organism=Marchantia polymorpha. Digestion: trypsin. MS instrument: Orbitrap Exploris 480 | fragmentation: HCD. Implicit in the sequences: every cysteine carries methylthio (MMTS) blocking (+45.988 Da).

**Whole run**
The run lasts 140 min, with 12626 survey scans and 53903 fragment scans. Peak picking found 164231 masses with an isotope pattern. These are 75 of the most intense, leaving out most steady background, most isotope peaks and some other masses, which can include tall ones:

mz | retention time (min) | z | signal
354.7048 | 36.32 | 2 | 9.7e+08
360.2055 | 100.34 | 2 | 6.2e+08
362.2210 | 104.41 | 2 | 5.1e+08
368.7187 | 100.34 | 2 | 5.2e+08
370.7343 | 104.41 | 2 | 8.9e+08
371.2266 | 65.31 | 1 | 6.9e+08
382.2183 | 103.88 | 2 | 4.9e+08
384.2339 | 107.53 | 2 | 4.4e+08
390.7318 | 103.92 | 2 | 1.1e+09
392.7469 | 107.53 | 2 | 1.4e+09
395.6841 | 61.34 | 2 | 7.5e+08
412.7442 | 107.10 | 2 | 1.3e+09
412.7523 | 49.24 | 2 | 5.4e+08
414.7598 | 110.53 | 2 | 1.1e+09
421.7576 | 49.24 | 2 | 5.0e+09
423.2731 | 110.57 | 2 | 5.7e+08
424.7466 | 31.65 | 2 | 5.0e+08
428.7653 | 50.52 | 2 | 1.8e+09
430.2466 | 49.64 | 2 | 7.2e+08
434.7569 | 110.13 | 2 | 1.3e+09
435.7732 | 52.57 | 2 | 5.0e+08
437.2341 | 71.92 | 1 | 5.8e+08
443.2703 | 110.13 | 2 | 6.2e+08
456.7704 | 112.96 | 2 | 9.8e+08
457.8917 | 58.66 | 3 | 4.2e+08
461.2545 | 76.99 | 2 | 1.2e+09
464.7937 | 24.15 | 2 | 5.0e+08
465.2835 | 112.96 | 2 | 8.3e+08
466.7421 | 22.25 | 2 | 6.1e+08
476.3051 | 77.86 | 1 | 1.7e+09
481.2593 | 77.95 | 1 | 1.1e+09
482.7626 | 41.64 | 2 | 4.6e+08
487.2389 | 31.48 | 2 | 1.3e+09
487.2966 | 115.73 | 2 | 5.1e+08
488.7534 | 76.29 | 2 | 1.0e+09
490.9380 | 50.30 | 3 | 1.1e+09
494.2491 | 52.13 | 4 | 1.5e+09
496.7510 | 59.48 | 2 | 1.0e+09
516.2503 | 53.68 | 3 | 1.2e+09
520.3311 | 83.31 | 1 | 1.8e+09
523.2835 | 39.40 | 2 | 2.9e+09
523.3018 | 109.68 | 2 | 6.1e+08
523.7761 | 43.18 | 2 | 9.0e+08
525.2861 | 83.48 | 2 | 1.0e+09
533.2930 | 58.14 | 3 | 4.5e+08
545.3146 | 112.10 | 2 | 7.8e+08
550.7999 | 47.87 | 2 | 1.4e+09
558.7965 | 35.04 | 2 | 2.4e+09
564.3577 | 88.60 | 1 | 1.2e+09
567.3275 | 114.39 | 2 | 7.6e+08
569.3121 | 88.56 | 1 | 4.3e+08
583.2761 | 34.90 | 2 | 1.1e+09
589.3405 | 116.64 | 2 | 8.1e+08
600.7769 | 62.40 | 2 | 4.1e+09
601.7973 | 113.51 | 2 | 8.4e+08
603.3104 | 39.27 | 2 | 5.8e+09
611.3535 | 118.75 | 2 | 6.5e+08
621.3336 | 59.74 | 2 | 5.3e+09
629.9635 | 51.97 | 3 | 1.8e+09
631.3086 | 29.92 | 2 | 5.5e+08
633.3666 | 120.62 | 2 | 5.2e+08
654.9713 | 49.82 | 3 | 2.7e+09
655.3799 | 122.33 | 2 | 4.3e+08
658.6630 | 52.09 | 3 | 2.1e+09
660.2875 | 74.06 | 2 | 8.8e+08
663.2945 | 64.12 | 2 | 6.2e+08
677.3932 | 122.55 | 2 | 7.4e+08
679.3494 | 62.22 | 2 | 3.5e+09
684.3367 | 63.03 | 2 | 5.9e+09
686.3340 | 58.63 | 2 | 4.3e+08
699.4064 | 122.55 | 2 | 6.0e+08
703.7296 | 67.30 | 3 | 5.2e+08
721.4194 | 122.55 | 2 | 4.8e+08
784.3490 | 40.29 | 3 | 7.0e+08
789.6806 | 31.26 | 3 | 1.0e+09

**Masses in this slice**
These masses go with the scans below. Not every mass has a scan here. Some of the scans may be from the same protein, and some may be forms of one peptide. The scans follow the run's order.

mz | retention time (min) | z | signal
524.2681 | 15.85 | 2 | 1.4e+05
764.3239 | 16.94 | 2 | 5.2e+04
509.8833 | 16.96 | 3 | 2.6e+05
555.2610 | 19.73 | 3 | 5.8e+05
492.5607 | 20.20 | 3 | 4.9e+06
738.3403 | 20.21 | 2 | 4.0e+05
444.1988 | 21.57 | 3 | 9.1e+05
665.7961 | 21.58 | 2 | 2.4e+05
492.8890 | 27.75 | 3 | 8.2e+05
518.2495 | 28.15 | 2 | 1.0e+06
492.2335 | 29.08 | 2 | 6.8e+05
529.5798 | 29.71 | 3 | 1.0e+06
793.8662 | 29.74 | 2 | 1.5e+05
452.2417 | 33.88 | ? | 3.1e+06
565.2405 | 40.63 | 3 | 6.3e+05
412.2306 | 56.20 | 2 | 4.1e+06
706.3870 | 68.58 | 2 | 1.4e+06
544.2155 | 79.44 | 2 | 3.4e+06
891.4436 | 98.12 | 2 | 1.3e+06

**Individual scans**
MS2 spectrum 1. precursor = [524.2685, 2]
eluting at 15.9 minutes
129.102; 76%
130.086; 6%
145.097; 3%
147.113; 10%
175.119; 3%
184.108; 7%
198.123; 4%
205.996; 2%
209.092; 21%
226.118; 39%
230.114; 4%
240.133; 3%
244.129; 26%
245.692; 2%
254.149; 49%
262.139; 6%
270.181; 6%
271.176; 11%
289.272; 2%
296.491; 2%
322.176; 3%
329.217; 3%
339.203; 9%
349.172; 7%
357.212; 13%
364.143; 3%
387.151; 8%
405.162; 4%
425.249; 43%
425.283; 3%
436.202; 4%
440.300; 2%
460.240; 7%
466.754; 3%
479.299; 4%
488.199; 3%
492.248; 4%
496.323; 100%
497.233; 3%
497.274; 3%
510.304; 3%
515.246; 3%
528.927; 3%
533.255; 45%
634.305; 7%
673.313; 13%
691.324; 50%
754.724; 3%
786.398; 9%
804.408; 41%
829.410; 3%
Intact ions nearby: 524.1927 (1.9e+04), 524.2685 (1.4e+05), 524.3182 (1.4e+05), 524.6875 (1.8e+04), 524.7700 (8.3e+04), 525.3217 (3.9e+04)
Candidate peptides: {"DKIGTPSSDK": 0.99}
Source protein: NPH3 domain-containing protein (Mp_5g17270, A0AAF6BJA3)
Peak annotations:
129.102; 76% (y1-H2O)
130.086; 6% (y1-NH3)
145.097; 3% (unassigned)
147.113; 10% (y1)
175.119; 3% (unassigned)
184.108; 7% (unassigned)
198.123; 4% (unassigned)
205.996; 2% (unassigned)
209.092; 21% (unassigned)
226.118; 39% (b2-H2O)
230.114; 4% (unassigned)
240.133; 3% (unassigned)
244.129; 26% (b2)
245.692; 2% (unassigned)
254.149; 49% (unassigned)
262.139; 6% (y2)
270.181; 6% (unassigned)
271.176; 11% (unassigned)
289.272; 2% (unassigned)
296.491; 2% (unassigned)
322.176; 3% (unassigned)
329.217; 3% (a3)
339.203; 9% (b3-H2O)
349.172; 7% (y3)
357.212; 13% (b3)
364.143; 3% (unassigned)
387.151; 8% (int(PSSD))
405.162; 4% (unassigned)
425.249; 43% (unassigned)
425.283; 3% (unassigned)
436.202; 4% (y4)
440.300; 2% (unassigned)
460.240; 7% (unassigned)
466.754; 3% (y9^2+)
479.299; 4% (unassigned)
488.199; 3% (unassigned)
492.248; 4% (unassigned)
496.323; 100% (unassigned)
497.233; 3% (unassigned)
497.274; 3% (b5-H2O)
510.304; 3% (unassigned)
515.246; 3% (y5-H2O)
528.927; 3% (unassigned)
533.255; 45% (y5)
634.305; 7% (y6)
673.313; 13% (y7-H2O)
691.324; 50% (y7)
754.724; 3% (unassigned)
786.398; 9% (b8)
804.408; 41% (y8)
829.410; 3% (unassigned)

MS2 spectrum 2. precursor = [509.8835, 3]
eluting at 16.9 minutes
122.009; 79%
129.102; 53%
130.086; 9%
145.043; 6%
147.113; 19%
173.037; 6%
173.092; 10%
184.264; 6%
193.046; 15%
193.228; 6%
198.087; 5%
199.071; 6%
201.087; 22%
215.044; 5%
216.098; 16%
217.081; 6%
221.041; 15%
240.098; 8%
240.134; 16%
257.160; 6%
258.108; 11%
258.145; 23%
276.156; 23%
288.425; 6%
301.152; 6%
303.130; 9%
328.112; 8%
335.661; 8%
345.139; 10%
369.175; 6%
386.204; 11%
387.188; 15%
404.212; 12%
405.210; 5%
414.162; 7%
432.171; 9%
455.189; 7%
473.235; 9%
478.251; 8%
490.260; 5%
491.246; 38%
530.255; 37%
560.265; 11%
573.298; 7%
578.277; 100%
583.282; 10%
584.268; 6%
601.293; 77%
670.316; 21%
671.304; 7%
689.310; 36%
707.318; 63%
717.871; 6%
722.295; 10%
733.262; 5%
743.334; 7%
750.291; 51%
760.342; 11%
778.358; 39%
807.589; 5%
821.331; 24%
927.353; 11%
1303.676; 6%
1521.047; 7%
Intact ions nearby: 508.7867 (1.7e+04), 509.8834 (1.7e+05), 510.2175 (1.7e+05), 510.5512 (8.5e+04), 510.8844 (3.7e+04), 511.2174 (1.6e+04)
Candidate peptides: {"KQESGACAESSQEK": 0.99}
Source protein: Exocyst subunit Exo70 family protein (AXG93_2423s1120, A0A176VR95)
Peak annotations:
122.009; 79% (unassigned)
129.102; 53% (y1-H2O)
130.086; 9% (y1-NH3)
145.043; 6% (unassigned)
147.113; 19% (y1)
173.037; 6% (unassigned)
173.092; 10% (int(AE-CO))
184.264; 6% (unassigned)
193.046; 15% (int(AC-CO))
193.228; 6% (unassigned)
198.087; 5% (int(SQ-H2O))
199.071; 6% (int(ES-H2O))
201.087; 22% (int(AE))
215.044; 5% (unassigned)
216.098; 16% (int(SQ))
217.081; 6% (int(ES))
221.041; 15% (int(AC))
240.098; 8% (int(QE-H2O))
240.134; 16% (b2-NH3)
257.160; 6% (b2)
258.108; 11% (int(QE))
258.145; 23% (y2-H2O)
276.156; 23% (y2)
288.425; 6% (unassigned)
301.152; 6% (b6^2+)
303.130; 9% (int(SSQ))
328.112; 8% (unassigned)
335.661; 8% (unassigned)
345.139; 10% (int(QES))
369.175; 6% (b3-NH3)
386.204; 11% (b3)
387.188; 15% (y3-NH3)
404.212; 12% (y3)
405.210; 5% (unassigned)
414.162; 7% (unassigned)
432.171; 9% (int(ESSQ))
455.189; 7% (unassigned)
473.235; 9% (b4)
478.251; 8% (unassigned)
490.260; 5% (unassigned)
491.246; 38% (y4)
530.255; 37% (b5)
560.265; 11% (y5-H2O)
573.298; 7% (a6)
578.277; 100% (y5)
583.282; 10% (b6-H2O)
584.268; 6% (b6-NH3)
601.293; 77% (b6)
670.316; 21% (unassigned)
671.304; 7% (unassigned)
689.310; 36% (y6-H2O)
707.318; 63% (y6)
717.871; 6% (unassigned)
722.295; 10% (a7)
733.262; 5% (b7-NH3)
743.334; 7% (unassigned)
750.291; 51% (b7)
760.342; 11% (y7-H2O)
778.358; 39% (y7)
807.589; 5% (unassigned)
821.331; 24% (b8)
927.353; 11% (y8)
1303.676; 6% (unassigned)
1521.047; 7% (unassigned)

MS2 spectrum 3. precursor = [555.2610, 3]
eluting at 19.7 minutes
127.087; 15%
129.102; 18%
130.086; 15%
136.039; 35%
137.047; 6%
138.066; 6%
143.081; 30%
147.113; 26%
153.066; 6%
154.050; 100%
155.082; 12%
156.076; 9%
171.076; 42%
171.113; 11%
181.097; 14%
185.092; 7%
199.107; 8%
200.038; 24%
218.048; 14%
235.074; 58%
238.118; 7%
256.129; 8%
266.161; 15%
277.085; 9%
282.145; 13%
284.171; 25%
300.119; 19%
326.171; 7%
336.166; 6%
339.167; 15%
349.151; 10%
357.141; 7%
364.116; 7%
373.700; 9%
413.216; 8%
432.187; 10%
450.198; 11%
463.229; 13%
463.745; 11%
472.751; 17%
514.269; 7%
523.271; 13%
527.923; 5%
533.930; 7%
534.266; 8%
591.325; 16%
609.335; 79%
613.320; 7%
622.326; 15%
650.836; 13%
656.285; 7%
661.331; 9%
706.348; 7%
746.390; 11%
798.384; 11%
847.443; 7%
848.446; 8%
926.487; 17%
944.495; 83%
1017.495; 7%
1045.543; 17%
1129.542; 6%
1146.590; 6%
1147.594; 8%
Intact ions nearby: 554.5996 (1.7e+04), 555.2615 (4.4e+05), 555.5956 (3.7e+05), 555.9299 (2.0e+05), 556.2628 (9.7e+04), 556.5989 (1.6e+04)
Candidate peptides: {"SM(+15.99)EGPTTPTHPVEHK": 0.99}
Source protein: NPH3 domain-containing protein (Mp_5g17270, A0AAF6BJA3)
Peak annotations:
127.087; 15% (int(GP-CO))
129.102; 18% (y1-H2O)
130.086; 15% (y1-NH3)
136.039; 35% (unassigned)
137.047; 6% (unassigned)
138.066; 6% (unassigned)
143.081; 30% (unassigned)
147.113; 26% (y1)
153.066; 6% (unassigned)
154.050; 100% (unassigned)
155.082; 12% (int(GP))
156.076; 9% (unassigned)
171.076; 42% (b2-CH4SO)
171.113; 11% (int(PT-CO))
181.097; 14% (int(PT-H2O))
185.092; 7% (unassigned)
199.107; 8% (int(PT))
200.038; 24% (unassigned)
218.048; 14% (unassigned)
235.074; 58% (b2)
238.118; 7% (int(GPT-H2O))
256.129; 8% (int(GPT))
266.161; 15% (y2-H2O)
277.085; 9% (int(M(+15.99)E))
282.145; 13% (unassigned)
284.171; 25% (y2)
300.119; 19% (b3-CH4SO)
326.171; 7% (int(PVE))
336.166; 6% (int(PTH))
339.167; 15% (unassigned)
349.151; 10% (unassigned)
357.141; 7% (b4-CH4SO)
364.116; 7% (b3)
373.700; 9% (y6^2+)
413.216; 8% (y3)
432.187; 10% (unassigned)
450.198; 11% (unassigned)
463.229; 13% (int(HPVE))
463.745; 11% (y8-H2O^2+)
472.751; 17% (y8^2+)
514.269; 7% (y9-H2O^2+)
523.271; 13% (y9^2+)
527.923; 5% (unassigned)
533.930; 7% (p-CH4SO^3+)
534.266; 8% (p-CH4SO^3+ 13C)
591.325; 16% (y5-H2O)
609.335; 79% (y5)
613.320; 7% (y11-H2O^2+)
622.326; 15% (y11^2+)
650.836; 13% (y12^2+)
656.285; 7% (b7-CH4SO)
661.331; 9% (int(PTHPVE))
706.348; 7% (y13-H2O^2+)
746.390; 11% (y6)
798.384; 11% (unassigned)
847.443; 7% (y7)
848.446; 8% (unassigned)
926.487; 17% (y8-H2O)
944.495; 83% (y8)
1017.495; 7% (unassigned)
1045.543; 17% (y9)
1129.542; 6% (unassigned)
1146.590; 6% (y10)
1147.594; 8% (y10 13C)

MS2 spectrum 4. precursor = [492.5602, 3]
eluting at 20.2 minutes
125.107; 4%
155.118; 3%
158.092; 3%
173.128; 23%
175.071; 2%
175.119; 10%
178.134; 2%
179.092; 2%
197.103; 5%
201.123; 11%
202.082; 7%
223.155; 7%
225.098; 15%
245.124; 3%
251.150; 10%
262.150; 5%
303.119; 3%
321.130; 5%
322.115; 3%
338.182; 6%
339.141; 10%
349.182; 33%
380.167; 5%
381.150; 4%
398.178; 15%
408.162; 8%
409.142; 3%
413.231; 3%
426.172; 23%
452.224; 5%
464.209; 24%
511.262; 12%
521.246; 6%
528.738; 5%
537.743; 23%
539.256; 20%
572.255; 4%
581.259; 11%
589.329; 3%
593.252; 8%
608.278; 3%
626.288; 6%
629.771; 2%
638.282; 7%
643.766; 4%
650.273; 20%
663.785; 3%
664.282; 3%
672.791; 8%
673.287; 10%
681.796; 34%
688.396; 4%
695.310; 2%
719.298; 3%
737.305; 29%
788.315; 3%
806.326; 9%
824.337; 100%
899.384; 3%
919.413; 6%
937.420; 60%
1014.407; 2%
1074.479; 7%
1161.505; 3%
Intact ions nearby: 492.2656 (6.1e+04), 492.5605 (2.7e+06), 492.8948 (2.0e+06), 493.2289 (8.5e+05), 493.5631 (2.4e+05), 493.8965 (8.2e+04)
Candidate peptides: {"LSNSHLSSGEDSSR": 0.99}
Source protein: NPH3 domain-containing protein (Mp_5g17270, A0AAF6BJA3)
Peak annotations:
125.107; 4% (unassigned)
155.118; 3% (unassigned)
158.092; 3% (y1-NH3)
173.128; 23% (a2)
175.071; 2% (int(SS))
175.119; 10% (y1)
178.134; 2% (unassigned)
179.092; 2% (unassigned)
197.103; 5% (int(SH-CO))
201.123; 11% (b2)
202.082; 7% (int(SN))
223.155; 7% (int(HL-CO))
225.098; 15% (int(SH))
245.124; 3% (y2-NH3)
251.150; 10% (int(HL))
262.150; 5% (y2)
303.119; 3% (unassigned)
321.130; 5% (int(NSH-H2O))
322.115; 3% (unassigned)
338.182; 6% (int(SHL))
339.141; 10% (int(NSH))
349.182; 33% (y3)
380.167; 5% (unassigned)
381.150; 4% (unassigned)
398.178; 15% (unassigned)
408.162; 8% (unassigned)
409.142; 3% (unassigned)
413.231; 3% (unassigned)
426.172; 23% (int(SNSH))
452.224; 5% (int(NSHL))
464.209; 24% (y4)
511.262; 12% (a5)
521.246; 6% (b5-H2O)
528.738; 5% (y10-H2O^2+)
537.743; 23% (y10^2+)
539.256; 20% (b5)
572.255; 4% (y11-H2O^2+)
581.259; 11% (y11^2+)
589.329; 3% (unassigned)
593.252; 8% (y5)
608.278; 3% (unassigned)
626.288; 6% (unassigned)
629.771; 2% (y12-NH3^2+)
638.282; 7% (y12^2+)
643.766; 4% (unassigned)
650.273; 20% (y6)
663.785; 3% (unassigned)
664.282; 3% (unassigned)
672.791; 8% (y13-H2O^2+)
673.287; 10% (y13-NH3^2+)
681.796; 34% (y13^2+)
688.396; 4% (unassigned)
695.310; 2% (unassigned)
719.298; 3% (y7-H2O)
737.305; 29% (y7)
788.315; 3% (unassigned)
806.326; 9% (y8-H2O)
824.337; 100% (y8)
899.384; 3% (unassigned)
919.413; 6% (y9-H2O)
937.420; 60% (y9)
1014.407; 2% (unassigned)
1074.479; 7% (y10)
1161.505; 3% (y11)

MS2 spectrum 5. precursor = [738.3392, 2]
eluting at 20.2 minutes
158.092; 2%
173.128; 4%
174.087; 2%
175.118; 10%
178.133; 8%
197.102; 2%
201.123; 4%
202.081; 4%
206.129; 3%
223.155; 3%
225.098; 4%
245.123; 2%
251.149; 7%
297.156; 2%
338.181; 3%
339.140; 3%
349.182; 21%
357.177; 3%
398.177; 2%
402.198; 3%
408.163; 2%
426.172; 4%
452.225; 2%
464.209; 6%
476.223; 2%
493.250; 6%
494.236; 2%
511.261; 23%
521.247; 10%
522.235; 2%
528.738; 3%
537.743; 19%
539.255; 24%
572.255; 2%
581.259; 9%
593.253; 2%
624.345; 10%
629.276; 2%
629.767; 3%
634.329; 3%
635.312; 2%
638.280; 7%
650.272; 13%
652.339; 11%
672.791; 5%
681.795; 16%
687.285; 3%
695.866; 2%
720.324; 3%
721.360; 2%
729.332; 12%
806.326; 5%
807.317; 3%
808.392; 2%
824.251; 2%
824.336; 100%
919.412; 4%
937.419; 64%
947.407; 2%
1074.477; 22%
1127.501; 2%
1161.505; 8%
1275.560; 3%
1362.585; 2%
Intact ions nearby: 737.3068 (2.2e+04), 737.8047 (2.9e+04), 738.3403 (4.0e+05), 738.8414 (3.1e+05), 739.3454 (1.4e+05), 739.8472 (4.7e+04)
Same neutral mass as scan 4, in a different charge state and at about the same time. Shared peaks include scan 4's y8, y9, y10, y10^2+, y11, y11^2+, y12^2+ and y13^2+.
Candidate peptides: {"LSNSHLSSGEDSSR": 0.99}
Source protein: NPH3 domain-containing protein (Mp_5g17270, A0AAF6BJA3)
Peak annotations:
158.092; 2% (y1-NH3)
173.128; 4% (a2)
174.087; 2% (int(SN-CO))
175.118; 10% (y1)
178.133; 8% (unassigned)
197.102; 2% (int(SH-CO))
201.123; 4% (b2)
202.081; 4% (int(SN))
206.129; 3% (unassigned)
223.155; 3% (int(HL-CO))
225.098; 4% (int(SH))
245.123; 2% (y2-NH3)
251.149; 7% (int(HL))
297.156; 2% (b3-H2O)
338.181; 3% (int(SHL))
339.140; 3% (int(NSH))
349.182; 21% (y3)
357.177; 3% (unassigned)
398.177; 2% (unassigned)
402.198; 3% (b4)
408.163; 2% (unassigned)
426.172; 4% (int(SNSH))
452.225; 2% (int(NSHL))
464.209; 6% (y4)
476.223; 2% (unassigned)
493.250; 6% (unassigned)
494.236; 2% (unassigned)
511.261; 23% (a5)
521.247; 10% (b5-H2O)
522.235; 2% (unassigned)
528.738; 3% (y10-H2O^2+)
537.743; 19% (y10^2+)
539.255; 24% (b5)
572.255; 2% (y11-H2O^2+)
581.259; 9% (y11^2+)
593.253; 2% (y5)
624.345; 10% (a6)
629.276; 2% (y12-H2O^2+)
629.767; 3% (y12-NH3^2+)
634.329; 3% (b6-H2O)
635.312; 2% (b6-NH3)
638.280; 7% (y12^2+)
650.272; 13% (y6)
652.339; 11% (b6)
672.791; 5% (y13-H2O^2+)
681.795; 16% (y13^2+)
687.285; 3% (unassigned)
695.866; 2% (unassigned)
720.324; 3% (unassigned)
721.360; 2% (b7-H2O)
729.332; 12% (p-H2O^2+)
806.326; 5% (y8-H2O)
807.317; 3% (unassigned)
808.392; 2% (b8-H2O)
824.251; 2% (unassigned)
824.336; 100% (y8)
919.412; 4% (y9-H2O)
937.419; 64% (y9)
947.407; 2% (unassigned)
1074.477; 22% (y10)
1127.501; 2% (b11)
1161.505; 8% (y11)
1275.560; 3% (y12)
1362.585; 2% (y13)

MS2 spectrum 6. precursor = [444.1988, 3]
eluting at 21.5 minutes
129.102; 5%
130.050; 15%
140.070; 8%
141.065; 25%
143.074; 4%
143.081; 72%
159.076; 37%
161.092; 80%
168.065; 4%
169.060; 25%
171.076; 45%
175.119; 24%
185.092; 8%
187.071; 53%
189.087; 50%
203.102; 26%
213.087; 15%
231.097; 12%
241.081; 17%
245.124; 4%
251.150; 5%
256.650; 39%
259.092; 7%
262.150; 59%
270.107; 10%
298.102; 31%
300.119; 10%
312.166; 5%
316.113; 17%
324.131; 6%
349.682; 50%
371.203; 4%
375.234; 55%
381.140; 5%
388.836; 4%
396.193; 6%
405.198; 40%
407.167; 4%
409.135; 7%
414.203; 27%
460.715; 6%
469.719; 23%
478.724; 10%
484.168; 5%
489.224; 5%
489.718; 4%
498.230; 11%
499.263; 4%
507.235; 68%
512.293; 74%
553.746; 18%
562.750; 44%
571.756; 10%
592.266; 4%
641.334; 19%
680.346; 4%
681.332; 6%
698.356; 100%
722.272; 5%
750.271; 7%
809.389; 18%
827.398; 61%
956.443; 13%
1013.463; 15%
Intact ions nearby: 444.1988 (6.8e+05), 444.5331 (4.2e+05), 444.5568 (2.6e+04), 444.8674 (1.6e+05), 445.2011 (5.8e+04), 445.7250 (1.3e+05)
Candidate peptides: {"STEGEEGEHLSR": 0.99}
Source protein: PUM-HD domain-containing protein (AXG93_4601s1280, A0A176VYZ3)
Peak annotations:
129.102; 5% (unassigned)
130.050; 15% (unassigned)
140.070; 8% (unassigned)
141.065; 25% (unassigned)
143.074; 4% (unassigned)
143.081; 72% (unassigned)
159.076; 37% (int(EG-CO))
161.092; 80% (a2)
168.065; 4% (unassigned)
169.060; 25% (int(EG-H2O))
171.076; 45% (b2-H2O)
175.119; 24% (y1)
185.092; 8% (unassigned)
187.071; 53% (int(EG))
189.087; 50% (b2)
203.102; 26% (int(TE-CO))
213.087; 15% (int(TE-H2O))
231.097; 12% (int(TE))
241.081; 17% (int(EE-H2O))
245.124; 4% (y2-NH3)
251.150; 5% (int(HL))
256.650; 39% (y4^2+)
259.092; 7% (int(EE))
262.150; 59% (y2)
270.107; 10% (unassigned)
298.102; 31% (int(EGE-H2O))
300.119; 10% (b3-H2O)
312.166; 5% (y5-H2O^2+)
316.113; 17% (int(EGE))
324.131; 6% (int(GEH))
349.682; 50% (y6^2+)
371.203; 4% (unassigned)
375.234; 55% (y3)
381.140; 5% (unassigned)
388.836; 4% (unassigned)
396.193; 6% (unassigned)
405.198; 40% (y7-H2O^2+)
407.167; 4% (unassigned)
409.135; 7% (unassigned)
414.203; 27% (y7^2+)
460.715; 6% (unassigned)
469.719; 23% (y8-H2O^2+)
478.724; 10% (y8^2+)
484.168; 5% (unassigned)
489.224; 5% (unassigned)
489.718; 4% (unassigned)
498.230; 11% (y9-H2O^2+)
499.263; 4% (unassigned)
507.235; 68% (y9^2+)
512.293; 74% (y4)
553.746; 18% (unassigned)
562.750; 44% (y10-H2O^2+)
571.756; 10% (y10^2+)
592.266; 4% (unassigned)
641.334; 19% (y5)
680.346; 4% (y6-H2O)
681.332; 6% (y6-NH3)
698.356; 100% (y6)
722.272; 5% (unassigned)
750.271; 7% (unassigned)
809.389; 18% (y7-H2O)
827.398; 61% (y7)
956.443; 13% (y8)
1013.463; 15% (y9)

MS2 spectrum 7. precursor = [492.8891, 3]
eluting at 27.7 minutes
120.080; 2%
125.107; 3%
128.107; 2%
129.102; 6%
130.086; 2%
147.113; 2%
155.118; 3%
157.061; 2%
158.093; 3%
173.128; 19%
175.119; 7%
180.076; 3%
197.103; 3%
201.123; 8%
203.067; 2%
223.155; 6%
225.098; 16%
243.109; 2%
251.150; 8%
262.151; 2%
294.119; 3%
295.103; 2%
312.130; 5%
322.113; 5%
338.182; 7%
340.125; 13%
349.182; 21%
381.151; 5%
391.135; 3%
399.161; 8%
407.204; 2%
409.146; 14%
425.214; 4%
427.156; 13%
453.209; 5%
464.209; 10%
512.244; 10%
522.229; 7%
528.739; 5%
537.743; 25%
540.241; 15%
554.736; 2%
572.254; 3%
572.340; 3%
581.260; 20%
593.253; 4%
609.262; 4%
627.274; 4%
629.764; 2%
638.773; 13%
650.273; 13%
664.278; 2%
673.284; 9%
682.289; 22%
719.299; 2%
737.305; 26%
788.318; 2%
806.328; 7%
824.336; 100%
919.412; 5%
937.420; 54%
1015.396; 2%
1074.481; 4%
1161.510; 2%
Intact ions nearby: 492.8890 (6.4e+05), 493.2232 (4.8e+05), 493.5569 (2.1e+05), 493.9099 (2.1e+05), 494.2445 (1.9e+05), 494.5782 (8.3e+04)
Relative to scan 5, this peptide measures about 0.98 Da heavier. Recurring here: that scan's y5, y6, y8, y9, y10, y10^2+, y11 and y11^2+. Shifted by that mass, divided by the ion's charge: that scan's b5 to 540.24, y12^2+ to 638.77, y13^2+ to 682.29.
Candidate peptides: {"LSN(+0.98)SHLSSGEDSSR": 0.99}
Source protein: NPH3 domain-containing protein (Mp_5g17270, A0AAF6BJA3)
Peak annotations:
120.080; 2% (unassigned)
125.107; 3% (unassigned)
128.107; 2% (unassigned)
129.102; 6% (unassigned)
130.086; 2% (unassigned)
147.113; 2% (unassigned)
155.118; 3% (unassigned)
157.061; 2% (unassigned)
158.093; 3% (y1-NH3)
173.128; 19% (a2)
175.119; 7% (y1)
180.076; 3% (unassigned)
197.103; 3% (int(SH-CO))
201.123; 8% (b2)
203.067; 2% (int(SN(+0.98)))
223.155; 6% (int(HL-CO))
225.098; 16% (int(SH))
243.109; 2% (unassigned)
251.150; 8% (int(HL))
262.151; 2% (y2)
294.119; 3% (unassigned)
295.103; 2% (unassigned)
312.130; 5% (unassigned)
322.113; 5% (int(N(+0.98)SH-H2O))
338.182; 7% (int(SHL))
340.125; 13% (int(N(+0.98)SH))
349.182; 21% (y3)
381.151; 5% (unassigned)
391.135; 3% (unassigned)
399.161; 8% (unassigned)
407.204; 2% (unassigned)
409.146; 14% (unassigned)
425.214; 4% (int(SHLS))
427.156; 13% (int(SN(+0.98)SH))
453.209; 5% (int(N(+0.98)SHL))
464.209; 10% (y4)
512.244; 10% (a5)
522.229; 7% (b5-H2O)
528.739; 5% (y10-H2O^2+)
537.743; 25% (y10^2+)
540.241; 15% (b5)
554.736; 2% (unassigned)
572.254; 3% (y11-H2O^2+)
572.340; 3% (unassigned)
581.260; 20% (y11^2+)
593.253; 4% (y5)
609.262; 4% (unassigned)
627.274; 4% (unassigned)
629.764; 2% (y12-H2O^2+)
638.773; 13% (y12^2+)
650.273; 13% (y6)
664.278; 2% (unassigned)
673.284; 9% (y13-H2O^2+)
682.289; 22% (y13^2+)
719.299; 2% (y7-H2O)
737.305; 26% (y7)
788.318; 2% (unassigned)
806.328; 7% (y8-H2O)
824.336; 100% (y8)
919.412; 5% (y9-H2O)
937.420; 54% (y9)
1015.396; 2% (unassigned)
1074.481; 4% (y10)
1161.510; 2% (y11)

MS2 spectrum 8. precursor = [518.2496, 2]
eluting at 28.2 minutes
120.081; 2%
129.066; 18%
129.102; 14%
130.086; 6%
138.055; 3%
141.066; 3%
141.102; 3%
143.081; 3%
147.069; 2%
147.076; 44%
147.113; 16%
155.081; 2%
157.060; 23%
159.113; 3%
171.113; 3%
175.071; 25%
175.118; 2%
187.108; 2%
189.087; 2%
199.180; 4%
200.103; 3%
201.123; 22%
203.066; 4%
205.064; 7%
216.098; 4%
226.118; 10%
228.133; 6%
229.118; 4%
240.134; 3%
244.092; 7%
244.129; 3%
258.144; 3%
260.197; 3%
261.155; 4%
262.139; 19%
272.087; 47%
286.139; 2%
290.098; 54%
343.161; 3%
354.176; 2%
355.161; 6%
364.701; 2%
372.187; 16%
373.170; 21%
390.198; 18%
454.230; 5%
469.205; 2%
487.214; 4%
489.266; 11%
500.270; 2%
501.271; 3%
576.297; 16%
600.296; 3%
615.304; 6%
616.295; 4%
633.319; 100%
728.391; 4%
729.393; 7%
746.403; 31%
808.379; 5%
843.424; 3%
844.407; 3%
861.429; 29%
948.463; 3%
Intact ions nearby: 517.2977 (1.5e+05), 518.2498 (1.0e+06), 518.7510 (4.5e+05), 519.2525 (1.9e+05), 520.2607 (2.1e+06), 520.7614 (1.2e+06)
Candidate peptides: {"SSDLGSVQDK": 0.99}
Source protein: NPH3 domain-containing protein (Mp_5g17270, A0AAF6BJA3)
Peak annotations:
120.081; 2% (unassigned)
129.066; 18% (unassigned)
129.102; 14% (y1-H2O)
130.086; 6% (y1-NH3)
138.055; 3% (unassigned)
141.066; 3% (unassigned)
141.102; 3% (unassigned)
143.081; 3% (unassigned)
147.069; 2% (unassigned)
147.076; 44% (a2)
147.113; 16% (y1)
155.081; 2% (unassigned)
157.060; 23% (b2-H2O)
159.113; 3% (int(SV-CO))
171.113; 3% (int(LG))
175.071; 25% (b2)
175.118; 2% (unassigned)
187.108; 2% (int(SV))
189.087; 2% (unassigned)
199.180; 4% (unassigned)
200.103; 3% (unassigned)
201.123; 22% (int(DL-CO))
203.066; 4% (int(SD))
205.064; 7% (unassigned)
216.098; 4% (int(QD-CO))
226.118; 10% (unassigned)
228.133; 6% (int(VQ))
229.118; 4% (int(DL))
240.134; 3% (int(LGS-H2O))
244.092; 7% (int(QD))
244.129; 3% (y2-H2O)
258.144; 3% (int(LGS))
260.197; 3% (unassigned)
261.155; 4% (unassigned)
262.139; 19% (y2)
272.087; 47% (b3-H2O)
286.139; 2% (int(DLG))
290.098; 54% (b3)
343.161; 3% (int(VQD))
354.176; 2% (unassigned)
355.161; 6% (unassigned)
364.701; 2% (y7-H2O^2+)
372.187; 16% (y3-H2O)
373.170; 21% (y3-NH3)
390.198; 18% (y3)
454.230; 5% (unassigned)
469.205; 2% (unassigned)
487.214; 4% (unassigned)
489.266; 11% (y4)
500.270; 2% (unassigned)
501.271; 3% (unassigned)
576.297; 16% (y5)
600.296; 3% (unassigned)
615.304; 6% (y6-H2O)
616.295; 4% (y6-NH3)
633.319; 100% (y6)
728.391; 4% (y7-H2O)
729.393; 7% (unassigned)
746.403; 31% (y7)
808.379; 5% (unassigned)
843.424; 3% (y8-H2O)
844.407; 3% (y8-NH3)
861.429; 29% (y8)
948.463; 3% (y9)

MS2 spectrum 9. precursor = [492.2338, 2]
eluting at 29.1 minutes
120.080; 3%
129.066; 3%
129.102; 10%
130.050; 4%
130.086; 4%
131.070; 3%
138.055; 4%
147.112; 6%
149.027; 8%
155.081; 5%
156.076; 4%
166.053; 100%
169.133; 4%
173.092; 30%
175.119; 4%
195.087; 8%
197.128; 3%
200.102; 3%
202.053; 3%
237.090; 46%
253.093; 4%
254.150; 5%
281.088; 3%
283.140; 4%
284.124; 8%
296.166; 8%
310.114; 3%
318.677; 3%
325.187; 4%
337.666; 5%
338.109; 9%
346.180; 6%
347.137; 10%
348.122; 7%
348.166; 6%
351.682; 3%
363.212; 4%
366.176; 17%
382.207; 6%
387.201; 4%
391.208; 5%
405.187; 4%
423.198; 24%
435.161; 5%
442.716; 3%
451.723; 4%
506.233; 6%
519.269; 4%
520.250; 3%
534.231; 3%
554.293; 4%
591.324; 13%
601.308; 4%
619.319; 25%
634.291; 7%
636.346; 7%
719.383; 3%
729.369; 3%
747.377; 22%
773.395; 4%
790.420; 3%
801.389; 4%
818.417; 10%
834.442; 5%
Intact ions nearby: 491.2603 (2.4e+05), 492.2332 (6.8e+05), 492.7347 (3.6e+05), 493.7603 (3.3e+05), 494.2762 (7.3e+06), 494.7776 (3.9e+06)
Candidate peptides: {"IDHGPVQAM(+15.99)": 0.99}
Source protein: NPH3 domain-containing protein (Mp_5g17270, A0AAF6BJA3)
Peak annotations:
120.080; 3% (unassigned)
129.066; 3% (unassigned)
129.102; 10% (unassigned)
130.050; 4% (unassigned)
130.086; 4% (unassigned)
131.070; 3% (unassigned)
138.055; 4% (unassigned)
147.112; 6% (unassigned)
149.027; 8% (unassigned)
155.081; 5% (int(GP))
156.076; 4% (unassigned)
166.053; 100% (y1)
169.133; 4% (int(PV-CO))
173.092; 30% (y2-CH4SO)
175.119; 4% (unassigned)
195.087; 8% (int(HG))
197.128; 3% (int(PV))
200.102; 3% (int(QA))
202.053; 3% (unassigned)
237.090; 46% (y2)
253.093; 4% (int(DH))
254.150; 5% (int(GPV))
281.088; 3% (unassigned)
283.140; 4% (unassigned)
284.124; 8% (unassigned)
296.166; 8% (unassigned)
310.114; 3% (int(DHG))
318.677; 3% (unassigned)
325.187; 4% (int(PVQ))
337.666; 5% (unassigned)
338.109; 9% (unassigned)
346.180; 6% (unassigned)
347.137; 10% (y3-H2O)
348.122; 7% (y3-NH3)
348.166; 6% (b3-H2O)
351.682; 3% (unassigned)
363.212; 4% (unassigned)
366.176; 17% (b3)
382.207; 6% (int(GPVQ))
387.201; 4% (unassigned)
391.208; 5% (int(HGPV))
405.187; 4% (b4-H2O)
423.198; 24% (b4)
435.161; 5% (unassigned)
442.716; 3% (unassigned)
451.723; 4% (unassigned)
506.233; 6% (unassigned)
519.269; 4% (unassigned)
520.250; 3% (b5)
534.231; 3% (unassigned)
554.293; 4% (y6-CH4SO)
591.324; 13% (a6)
601.308; 4% (b6-H2O)
619.319; 25% (b6)
634.291; 7% (unassigned)
636.346; 7% (unassigned)
719.383; 3% (a7)
729.369; 3% (b7-H2O)
747.377; 22% (b7)
773.395; 4% (unassigned)
790.420; 3% (a8)
801.389; 4% (b8-NH3)
818.417; 10% (b8)
834.442; 5% (unassigned)

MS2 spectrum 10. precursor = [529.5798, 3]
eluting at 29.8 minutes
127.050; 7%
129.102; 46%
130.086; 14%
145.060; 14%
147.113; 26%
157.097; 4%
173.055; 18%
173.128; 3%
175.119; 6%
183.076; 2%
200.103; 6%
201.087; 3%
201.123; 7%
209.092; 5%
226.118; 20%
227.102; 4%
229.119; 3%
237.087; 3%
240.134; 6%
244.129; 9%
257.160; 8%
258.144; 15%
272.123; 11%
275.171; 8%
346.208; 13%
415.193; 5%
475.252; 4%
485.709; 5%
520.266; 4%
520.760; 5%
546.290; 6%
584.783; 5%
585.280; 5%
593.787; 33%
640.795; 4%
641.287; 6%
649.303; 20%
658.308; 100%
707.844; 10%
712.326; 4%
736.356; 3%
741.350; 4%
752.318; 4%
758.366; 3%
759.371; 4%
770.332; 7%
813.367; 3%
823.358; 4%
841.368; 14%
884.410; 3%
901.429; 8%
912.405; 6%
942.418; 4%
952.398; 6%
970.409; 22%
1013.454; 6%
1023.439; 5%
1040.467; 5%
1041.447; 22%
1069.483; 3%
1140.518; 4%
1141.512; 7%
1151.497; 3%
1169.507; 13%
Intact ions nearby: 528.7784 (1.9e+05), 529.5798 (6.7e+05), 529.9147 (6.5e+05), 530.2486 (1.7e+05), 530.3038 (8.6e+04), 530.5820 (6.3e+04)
Candidate peptides: {"DGVEERPEEAEAQK": 0.99}
Source protein: DEAD-box ATP-dependent RNA helicase 21 (AXG93_3040s1300, A0A176W1J4)
Peak annotations:
127.050; 7% (unassigned)
129.102; 46% (y1-H2O)
130.086; 14% (y1-NH3)
145.060; 14% (a2)
147.113; 26% (y1)
157.097; 4% (int(GV))
173.055; 18% (b2)
173.128; 3% (unassigned)
175.119; 6% (unassigned)
183.076; 2% (int(EA-H2O))
200.103; 6% (int(AQ))
201.087; 3% (int(EA))
201.123; 7% (int(VE-CO))
209.092; 5% (int(PE-H2O))
226.118; 20% (unassigned)
227.102; 4% (int(PE))
229.119; 3% (int(VE))
237.087; 3% (unassigned)
240.134; 6% (unassigned)
244.129; 9% (a3)
257.160; 8% (y2-H2O)
258.144; 15% (y2-NH3)
272.123; 11% (b3)
275.171; 8% (y2)
346.208; 13% (y3)
415.193; 5% (int(EER))
475.252; 4% (y4)
485.709; 5% (unassigned)
520.266; 4% (y9-H2O^2+)
520.760; 5% (unassigned)
546.290; 6% (y5)
584.783; 5% (y10-H2O^2+)
585.280; 5% (y10-NH3^2+)
593.787; 33% (y10^2+)
640.795; 4% (unassigned)
641.287; 6% (unassigned)
649.303; 20% (y11-H2O^2+)
658.308; 100% (y11^2+)
707.844; 10% (y12^2+)
712.326; 4% (unassigned)
736.356; 3% (y13^2+)
741.350; 4% (unassigned)
752.318; 4% (unassigned)
758.366; 3% (unassigned)
759.371; 4% (unassigned)
770.332; 7% (unassigned)
813.367; 3% (unassigned)
823.358; 4% (unassigned)
841.368; 14% (unassigned)
884.410; 3% (a8)
901.429; 8% (y8)
912.405; 6% (b8)
942.418; 4% (unassigned)
952.398; 6% (unassigned)
970.409; 22% (unassigned)
1013.454; 6% (a9)
1023.439; 5% (b9-H2O)
1040.467; 5% (unassigned)
1041.447; 22% (b9)
1069.483; 3% (unassigned)
1140.518; 4% (unassigned)
1141.512; 7% (unassigned)
1151.497; 3% (unassigned)
1169.507; 13% (unassigned)

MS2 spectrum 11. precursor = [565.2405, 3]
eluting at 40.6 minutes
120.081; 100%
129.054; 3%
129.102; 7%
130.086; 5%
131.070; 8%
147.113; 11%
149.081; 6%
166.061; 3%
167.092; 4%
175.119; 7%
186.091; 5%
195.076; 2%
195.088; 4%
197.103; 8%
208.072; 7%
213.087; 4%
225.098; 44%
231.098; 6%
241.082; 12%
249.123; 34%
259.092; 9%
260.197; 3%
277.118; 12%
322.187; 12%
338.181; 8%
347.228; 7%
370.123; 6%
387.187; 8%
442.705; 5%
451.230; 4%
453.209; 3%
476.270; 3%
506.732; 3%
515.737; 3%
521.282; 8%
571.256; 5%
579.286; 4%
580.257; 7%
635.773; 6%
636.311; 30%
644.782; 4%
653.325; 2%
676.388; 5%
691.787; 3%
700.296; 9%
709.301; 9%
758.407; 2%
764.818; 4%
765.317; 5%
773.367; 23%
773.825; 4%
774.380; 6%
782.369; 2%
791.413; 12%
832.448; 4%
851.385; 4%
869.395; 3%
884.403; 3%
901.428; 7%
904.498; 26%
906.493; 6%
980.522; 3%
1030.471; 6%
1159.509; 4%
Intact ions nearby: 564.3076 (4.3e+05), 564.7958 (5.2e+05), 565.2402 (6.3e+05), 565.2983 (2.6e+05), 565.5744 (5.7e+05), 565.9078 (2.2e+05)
Candidate peptides: {"FEEEEEQHGQEFR": 0.99}
Source protein: PUM-HD domain-containing protein (AXG93_4601s1280, A0A176VYZ3)
Peak annotations:
120.081; 100% (Imm-F)
129.054; 3% (unassigned)
129.102; 7% (unassigned)
130.086; 5% (unassigned)
131.070; 8% (unassigned)
147.113; 11% (unassigned)
149.081; 6% (unassigned)
166.061; 3% (unassigned)
167.092; 4% (int(HG-CO))
175.119; 7% (y1)
186.091; 5% (unassigned)
195.076; 2% (unassigned)
195.088; 4% (int(HG))
197.103; 8% (unassigned)
208.072; 7% (unassigned)
213.087; 4% (unassigned)
225.098; 44% (unassigned)
231.098; 6% (int(EE-CO))
241.082; 12% (int(EE-H2O))
249.123; 34% (a2)
259.092; 9% (int(EE))
260.197; 3% (unassigned)
277.118; 12% (b2)
322.187; 12% (y2)
338.181; 8% (unassigned)
347.228; 7% (unassigned)
370.123; 6% (unassigned)
387.187; 8% (y6^2+)
442.705; 5% (y7-NH3^2+)
451.230; 4% (y3)
453.209; 3% (unassigned)
476.270; 3% (unassigned)
506.732; 3% (y8-H2O^2+)
515.737; 3% (y8^2+)
521.282; 8% (unassigned)
571.256; 5% (y9-H2O^2+)
579.286; 4% (y4)
580.257; 7% (y9^2+)
635.773; 6% (y10-H2O^2+)
636.311; 30% (y5)
644.782; 4% (y10^2+)
653.325; 2% (unassigned)
676.388; 5% (unassigned)
691.787; 3% (unassigned)
700.296; 9% (y11-H2O^2+)
709.301; 9% (y11^2+)
758.407; 2% (unassigned)
764.818; 4% (y12-H2O^2+)
765.317; 5% (y12-NH3^2+)
773.367; 23% (y6)
773.825; 4% (y12^2+)
774.380; 6% (unassigned)
782.369; 2% (unassigned)
791.413; 12% (unassigned)
832.448; 4% (unassigned)
851.385; 4% (unassigned)
869.395; 3% (unassigned)
884.403; 3% (y7-NH3)
901.428; 7% (y7)
904.498; 26% (unassigned)
906.493; 6% (unassigned)
980.522; 3% (unassigned)
1030.471; 6% (y8)
1159.509; 4% (y9)
Likely also present: SHLDTVESLK/2 at m/z 564.80, with y1 147.11, b2 225.10, y2 260.20, b3 338.18, y3 347.23, b4 453.21, y4 476.27, b6 653.33, y6 676.39, b7 782.37, y7 791.41, b8 869.40, y8 904.50

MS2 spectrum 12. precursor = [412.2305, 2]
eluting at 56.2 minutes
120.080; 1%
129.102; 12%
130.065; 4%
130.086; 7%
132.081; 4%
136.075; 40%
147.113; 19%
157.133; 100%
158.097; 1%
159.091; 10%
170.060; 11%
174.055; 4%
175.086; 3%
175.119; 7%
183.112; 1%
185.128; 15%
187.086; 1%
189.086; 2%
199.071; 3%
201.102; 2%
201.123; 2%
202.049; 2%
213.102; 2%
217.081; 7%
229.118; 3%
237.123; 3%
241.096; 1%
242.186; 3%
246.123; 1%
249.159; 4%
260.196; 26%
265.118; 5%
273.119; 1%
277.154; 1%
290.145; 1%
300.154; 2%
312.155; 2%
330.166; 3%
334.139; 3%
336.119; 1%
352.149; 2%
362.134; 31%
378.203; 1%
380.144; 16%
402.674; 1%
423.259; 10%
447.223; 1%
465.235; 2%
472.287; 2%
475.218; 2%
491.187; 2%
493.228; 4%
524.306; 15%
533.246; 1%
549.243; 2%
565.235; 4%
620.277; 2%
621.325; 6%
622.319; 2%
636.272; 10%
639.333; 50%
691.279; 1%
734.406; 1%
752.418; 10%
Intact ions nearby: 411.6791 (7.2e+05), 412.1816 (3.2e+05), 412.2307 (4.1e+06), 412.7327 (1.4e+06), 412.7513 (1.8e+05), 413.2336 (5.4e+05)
Candidate peptides: {"ALDTYLK": 0.95}
Source protein: NPH3 domain-containing protein (Mp_5g17270, A0AAF6BJA3)
Peak annotations:
120.080; 1% (unassigned)
129.102; 12% (y1-H2O)
130.065; 4% (unassigned)
130.086; 7% (y1-NH3)
132.081; 4% (unassigned)
136.075; 40% (Imm-Y)
147.113; 19% (y1)
157.133; 100% (a2)
158.097; 1% (unassigned)
159.091; 10% (unassigned)
170.060; 11% (unassigned)
174.055; 4% (unassigned)
175.086; 3% (unassigned)
175.119; 7% (unassigned)
183.112; 1% (unassigned)
185.128; 15% (b2)
187.086; 1% (unassigned)
189.086; 2% (int(DT-CO))
199.071; 3% (int(DT-H2O))
201.102; 2% (unassigned)
201.123; 2% (int(LD-CO))
202.049; 2% (unassigned)
213.102; 2% (unassigned)
217.081; 7% (int(DT))
229.118; 3% (int(LD))
237.123; 3% (int(TY-CO))
241.096; 1% (unassigned)
242.186; 3% (y2-H2O)
246.123; 1% (unassigned)
249.159; 4% (int(YL-CO))
260.196; 26% (y2)
265.118; 5% (int(TY))
273.119; 1% (unassigned)
277.154; 1% (int(YL))
290.145; 1% (unassigned)
300.154; 2% (b3)
312.155; 2% (int(LDT-H2O))
330.166; 3% (int(LDT))
334.139; 3% (unassigned)
336.119; 1% (unassigned)
352.149; 2% (unassigned)
362.134; 31% (int(DTY-H2O))
378.203; 1% (int(TYL))
380.144; 16% (int(DTY))
402.674; 1% (unassigned)
423.259; 10% (y3)
447.223; 1% (unassigned)
465.235; 2% (unassigned)
472.287; 2% (unassigned)
475.218; 2% (unassigned)
491.187; 2% (unassigned)
493.228; 4% (int(LDTY))
524.306; 15% (y4)
533.246; 1% (unassigned)
549.243; 2% (unassigned)
565.235; 4% (unassigned)
620.277; 2% (unassigned)
621.325; 6% (y5-H2O)
622.319; 2% (unassigned)
636.272; 10% (unassigned)
639.333; 50% (y5)
691.279; 1% (unassigned)
734.406; 1% (y6-H2O)
752.418; 10% (y6)

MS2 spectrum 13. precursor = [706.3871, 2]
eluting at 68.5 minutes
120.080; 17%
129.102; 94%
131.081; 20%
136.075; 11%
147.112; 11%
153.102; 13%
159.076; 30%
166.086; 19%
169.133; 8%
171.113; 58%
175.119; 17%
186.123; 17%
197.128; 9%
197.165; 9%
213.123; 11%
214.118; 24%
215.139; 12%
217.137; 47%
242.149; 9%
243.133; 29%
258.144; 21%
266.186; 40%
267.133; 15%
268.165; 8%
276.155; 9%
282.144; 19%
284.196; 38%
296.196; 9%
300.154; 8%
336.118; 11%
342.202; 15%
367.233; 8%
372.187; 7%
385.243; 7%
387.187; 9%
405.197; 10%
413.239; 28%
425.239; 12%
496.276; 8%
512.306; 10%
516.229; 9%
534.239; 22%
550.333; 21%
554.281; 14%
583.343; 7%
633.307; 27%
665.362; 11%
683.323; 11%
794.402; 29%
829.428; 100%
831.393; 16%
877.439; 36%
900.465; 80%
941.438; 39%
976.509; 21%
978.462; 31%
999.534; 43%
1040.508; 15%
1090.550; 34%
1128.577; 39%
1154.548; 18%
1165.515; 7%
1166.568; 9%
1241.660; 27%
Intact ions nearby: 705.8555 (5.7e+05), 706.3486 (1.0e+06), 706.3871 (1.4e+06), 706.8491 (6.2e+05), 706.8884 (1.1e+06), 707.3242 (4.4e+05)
Candidate peptides: no reliable match

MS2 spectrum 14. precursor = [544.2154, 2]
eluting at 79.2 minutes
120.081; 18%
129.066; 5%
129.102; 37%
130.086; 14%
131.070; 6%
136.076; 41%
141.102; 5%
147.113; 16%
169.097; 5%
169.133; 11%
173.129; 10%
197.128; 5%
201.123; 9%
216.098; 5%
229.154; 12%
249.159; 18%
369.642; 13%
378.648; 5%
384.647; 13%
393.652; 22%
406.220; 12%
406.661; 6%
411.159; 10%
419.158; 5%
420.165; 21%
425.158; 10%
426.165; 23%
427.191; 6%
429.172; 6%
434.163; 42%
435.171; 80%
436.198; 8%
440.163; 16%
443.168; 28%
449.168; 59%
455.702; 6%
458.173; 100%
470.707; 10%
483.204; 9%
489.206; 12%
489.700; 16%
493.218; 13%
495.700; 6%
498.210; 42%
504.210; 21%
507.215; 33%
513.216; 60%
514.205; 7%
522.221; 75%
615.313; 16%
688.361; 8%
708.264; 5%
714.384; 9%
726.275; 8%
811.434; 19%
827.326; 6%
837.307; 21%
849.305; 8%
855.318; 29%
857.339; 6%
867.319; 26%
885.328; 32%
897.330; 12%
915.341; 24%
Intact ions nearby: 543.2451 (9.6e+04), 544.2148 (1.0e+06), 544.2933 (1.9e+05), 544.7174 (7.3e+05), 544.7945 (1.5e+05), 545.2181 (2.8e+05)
Candidate peptides: unassigned

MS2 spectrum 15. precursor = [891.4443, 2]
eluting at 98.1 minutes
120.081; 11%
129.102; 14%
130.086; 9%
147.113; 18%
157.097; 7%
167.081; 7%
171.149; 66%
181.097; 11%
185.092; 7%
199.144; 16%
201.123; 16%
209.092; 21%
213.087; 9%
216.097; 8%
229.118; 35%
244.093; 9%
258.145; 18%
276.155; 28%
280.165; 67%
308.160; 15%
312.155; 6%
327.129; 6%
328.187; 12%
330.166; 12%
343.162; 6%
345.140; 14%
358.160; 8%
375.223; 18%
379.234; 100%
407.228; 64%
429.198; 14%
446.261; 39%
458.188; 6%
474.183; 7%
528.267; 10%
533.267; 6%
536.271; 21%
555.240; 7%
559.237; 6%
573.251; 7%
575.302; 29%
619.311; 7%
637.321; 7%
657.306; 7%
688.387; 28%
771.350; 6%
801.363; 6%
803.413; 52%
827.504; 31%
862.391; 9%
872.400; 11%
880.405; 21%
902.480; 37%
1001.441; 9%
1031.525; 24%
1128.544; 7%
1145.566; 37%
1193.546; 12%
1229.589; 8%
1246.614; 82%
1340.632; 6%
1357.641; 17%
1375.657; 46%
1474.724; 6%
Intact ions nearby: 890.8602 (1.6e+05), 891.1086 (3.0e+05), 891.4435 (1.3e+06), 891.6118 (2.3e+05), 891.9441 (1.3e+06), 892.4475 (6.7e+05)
Candidate peptides: {"(-17.03)-QPVVETNEVDLEAVEK": 0.99}
Source protein: Exocyst subunit Exo70 family protein (AXG93_2423s1120, A0A176VR95)
Peak annotations:
120.081; 11% (unassigned)
129.102; 14% (y1-H2O)
130.086; 9% (y1-NH3)
147.113; 18% (y1)
157.097; 7% (unassigned)
167.081; 7% (unassigned)
171.149; 66% (int(VV-CO))
181.097; 11% (a2)
185.092; 7% (unassigned)
199.144; 16% (int(VV))
201.123; 16% (int(VE-CO))
209.092; 21% (b2)
213.087; 9% (unassigned)
216.097; 8% (int(TN))
229.118; 35% (int(VE))
244.093; 9% (int(NE))
258.145; 18% (y2-H2O)
276.155; 28% (y2)
280.165; 67% (a3)
308.160; 15% (b3)
312.155; 6% (int(VET-H2O))
327.129; 6% (int(ETN-H2O))
328.187; 12% (int(VVE))
330.166; 12% (int(VET))
343.162; 6% (int(NEV))
345.140; 14% (int(ETN))
358.160; 8% (int(DLE))
375.223; 18% (y3)
379.234; 100% (a4)
407.228; 64% (b4)
429.198; 14% (int(DLEA))
446.261; 39% (y4)
458.188; 6% (int(NEVD))
474.183; 7% (int(ETNE))
528.267; 10% (unassigned)
533.267; 6% (unassigned)
536.271; 21% (b5)
555.240; 7% (unassigned)
559.237; 6% (unassigned)
573.251; 7% (unassigned)
575.302; 29% (y5)
619.311; 7% (b6-H2O)
637.321; 7% (b6)
657.306; 7% (unassigned)
688.387; 28% (y6)
771.350; 6% (unassigned)
801.363; 6% (unassigned)
803.413; 52% (y7)
827.504; 31% (unassigned)
862.391; 9% (b8-H2O)
872.400; 11% (unassigned)
880.405; 21% (b8)
902.480; 37% (y8)
1001.441; 9% (unassigned)
1031.525; 24% (y9)
1128.544; 7% (y10-NH3)
1145.566; 37% (y10)
1193.546; 12% (unassigned)
1229.589; 8% (y11-NH3)
1246.614; 82% (y11)
1340.632; 6% (unassigned)
1357.641; 17% (y12-H2O)
1375.657; 46% (y12)
1474.724; 6% (y13)

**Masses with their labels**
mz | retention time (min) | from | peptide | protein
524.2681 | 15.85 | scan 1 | DKIGTPSSDK | NPH3 domain-containing protein (A0AAF6BJA3)
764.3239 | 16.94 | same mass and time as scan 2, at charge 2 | KQESGACAESSQEK | Exocyst subunit Exo70 family protein (A0A176VR95)
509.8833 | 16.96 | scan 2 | KQESGACAESSQEK | Exocyst subunit Exo70 family protein (A0A176VR95)
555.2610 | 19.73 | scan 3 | SM(+15.99)EGPTTPTHPVEHK | NPH3 domain-containing protein (A0AAF6BJA3)
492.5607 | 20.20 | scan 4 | LSNSHLSSGEDSSR | NPH3 domain-containing protein (A0AAF6BJA3)
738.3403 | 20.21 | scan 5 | LSNSHLSSGEDSSR | NPH3 domain-containing protein (A0AAF6BJA3)
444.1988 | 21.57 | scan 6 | STEGEEGEHLSR | PUM-HD domain-containing protein (A0A176VYZ3)
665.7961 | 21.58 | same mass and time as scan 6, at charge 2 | STEGEEGEHLSR | PUM-HD domain-containing protein (A0A176VYZ3)
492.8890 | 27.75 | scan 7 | LSN(+0.98)SHLSSGEDSSR | NPH3 domain-containing protein (A0AAF6BJA3)
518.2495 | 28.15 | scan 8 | SSDLGSVQDK | NPH3 domain-containing protein (A0AAF6BJA3)
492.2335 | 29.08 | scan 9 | IDHGPVQAM(+15.99) | NPH3 domain-containing protein (A0AAF6BJA3)
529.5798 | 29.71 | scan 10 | DGVEERPEEAEAQK | DEAD-box ATP-dependent RNA helicase 21 (A0A176W1J4)
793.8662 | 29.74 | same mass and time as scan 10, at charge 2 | DGVEERPEEAEAQK | DEAD-box ATP-dependent RNA helicase 21 (A0A176W1J4)
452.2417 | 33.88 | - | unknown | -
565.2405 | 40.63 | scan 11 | FEEEEEQHGQEFR | PUM-HD domain-containing protein (A0A176VYZ3)
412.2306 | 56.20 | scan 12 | ALDTYLK | NPH3 domain-containing protein (A0AAF6BJA3)
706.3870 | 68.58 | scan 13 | unknown | -
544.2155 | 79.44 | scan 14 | unknown | -
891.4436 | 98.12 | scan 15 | (-17.03)-QPVVETNEVDLEAVEK | Exocyst subunit Exo70 family protein (A0A176VR95)

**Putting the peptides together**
- Scans 1, 3, 4, 5, 7, 8, 9 and 12: 6 peptides of NPH3 domain-containing protein (Mp_5g17270, A0AAF6BJA3). These scans cover residues 3-11, 351-360, 464-473, 529-535 and 971-999 of its 1016 residues.
- Scans 2 and 15: 2 peptides of Exocyst subunit Exo70 family protein (AXG93_2423s1120, A0A176VR95). These scans cover residues 92-105 and 113-128 of its 725 residues.
- Scans 6 and 11: 2 peptides of PUM-HD domain-containing protein (AXG93_4601s1280, A0A176VYZ3). These scans cover residues 53-65 and 69-80 of its 854 residues.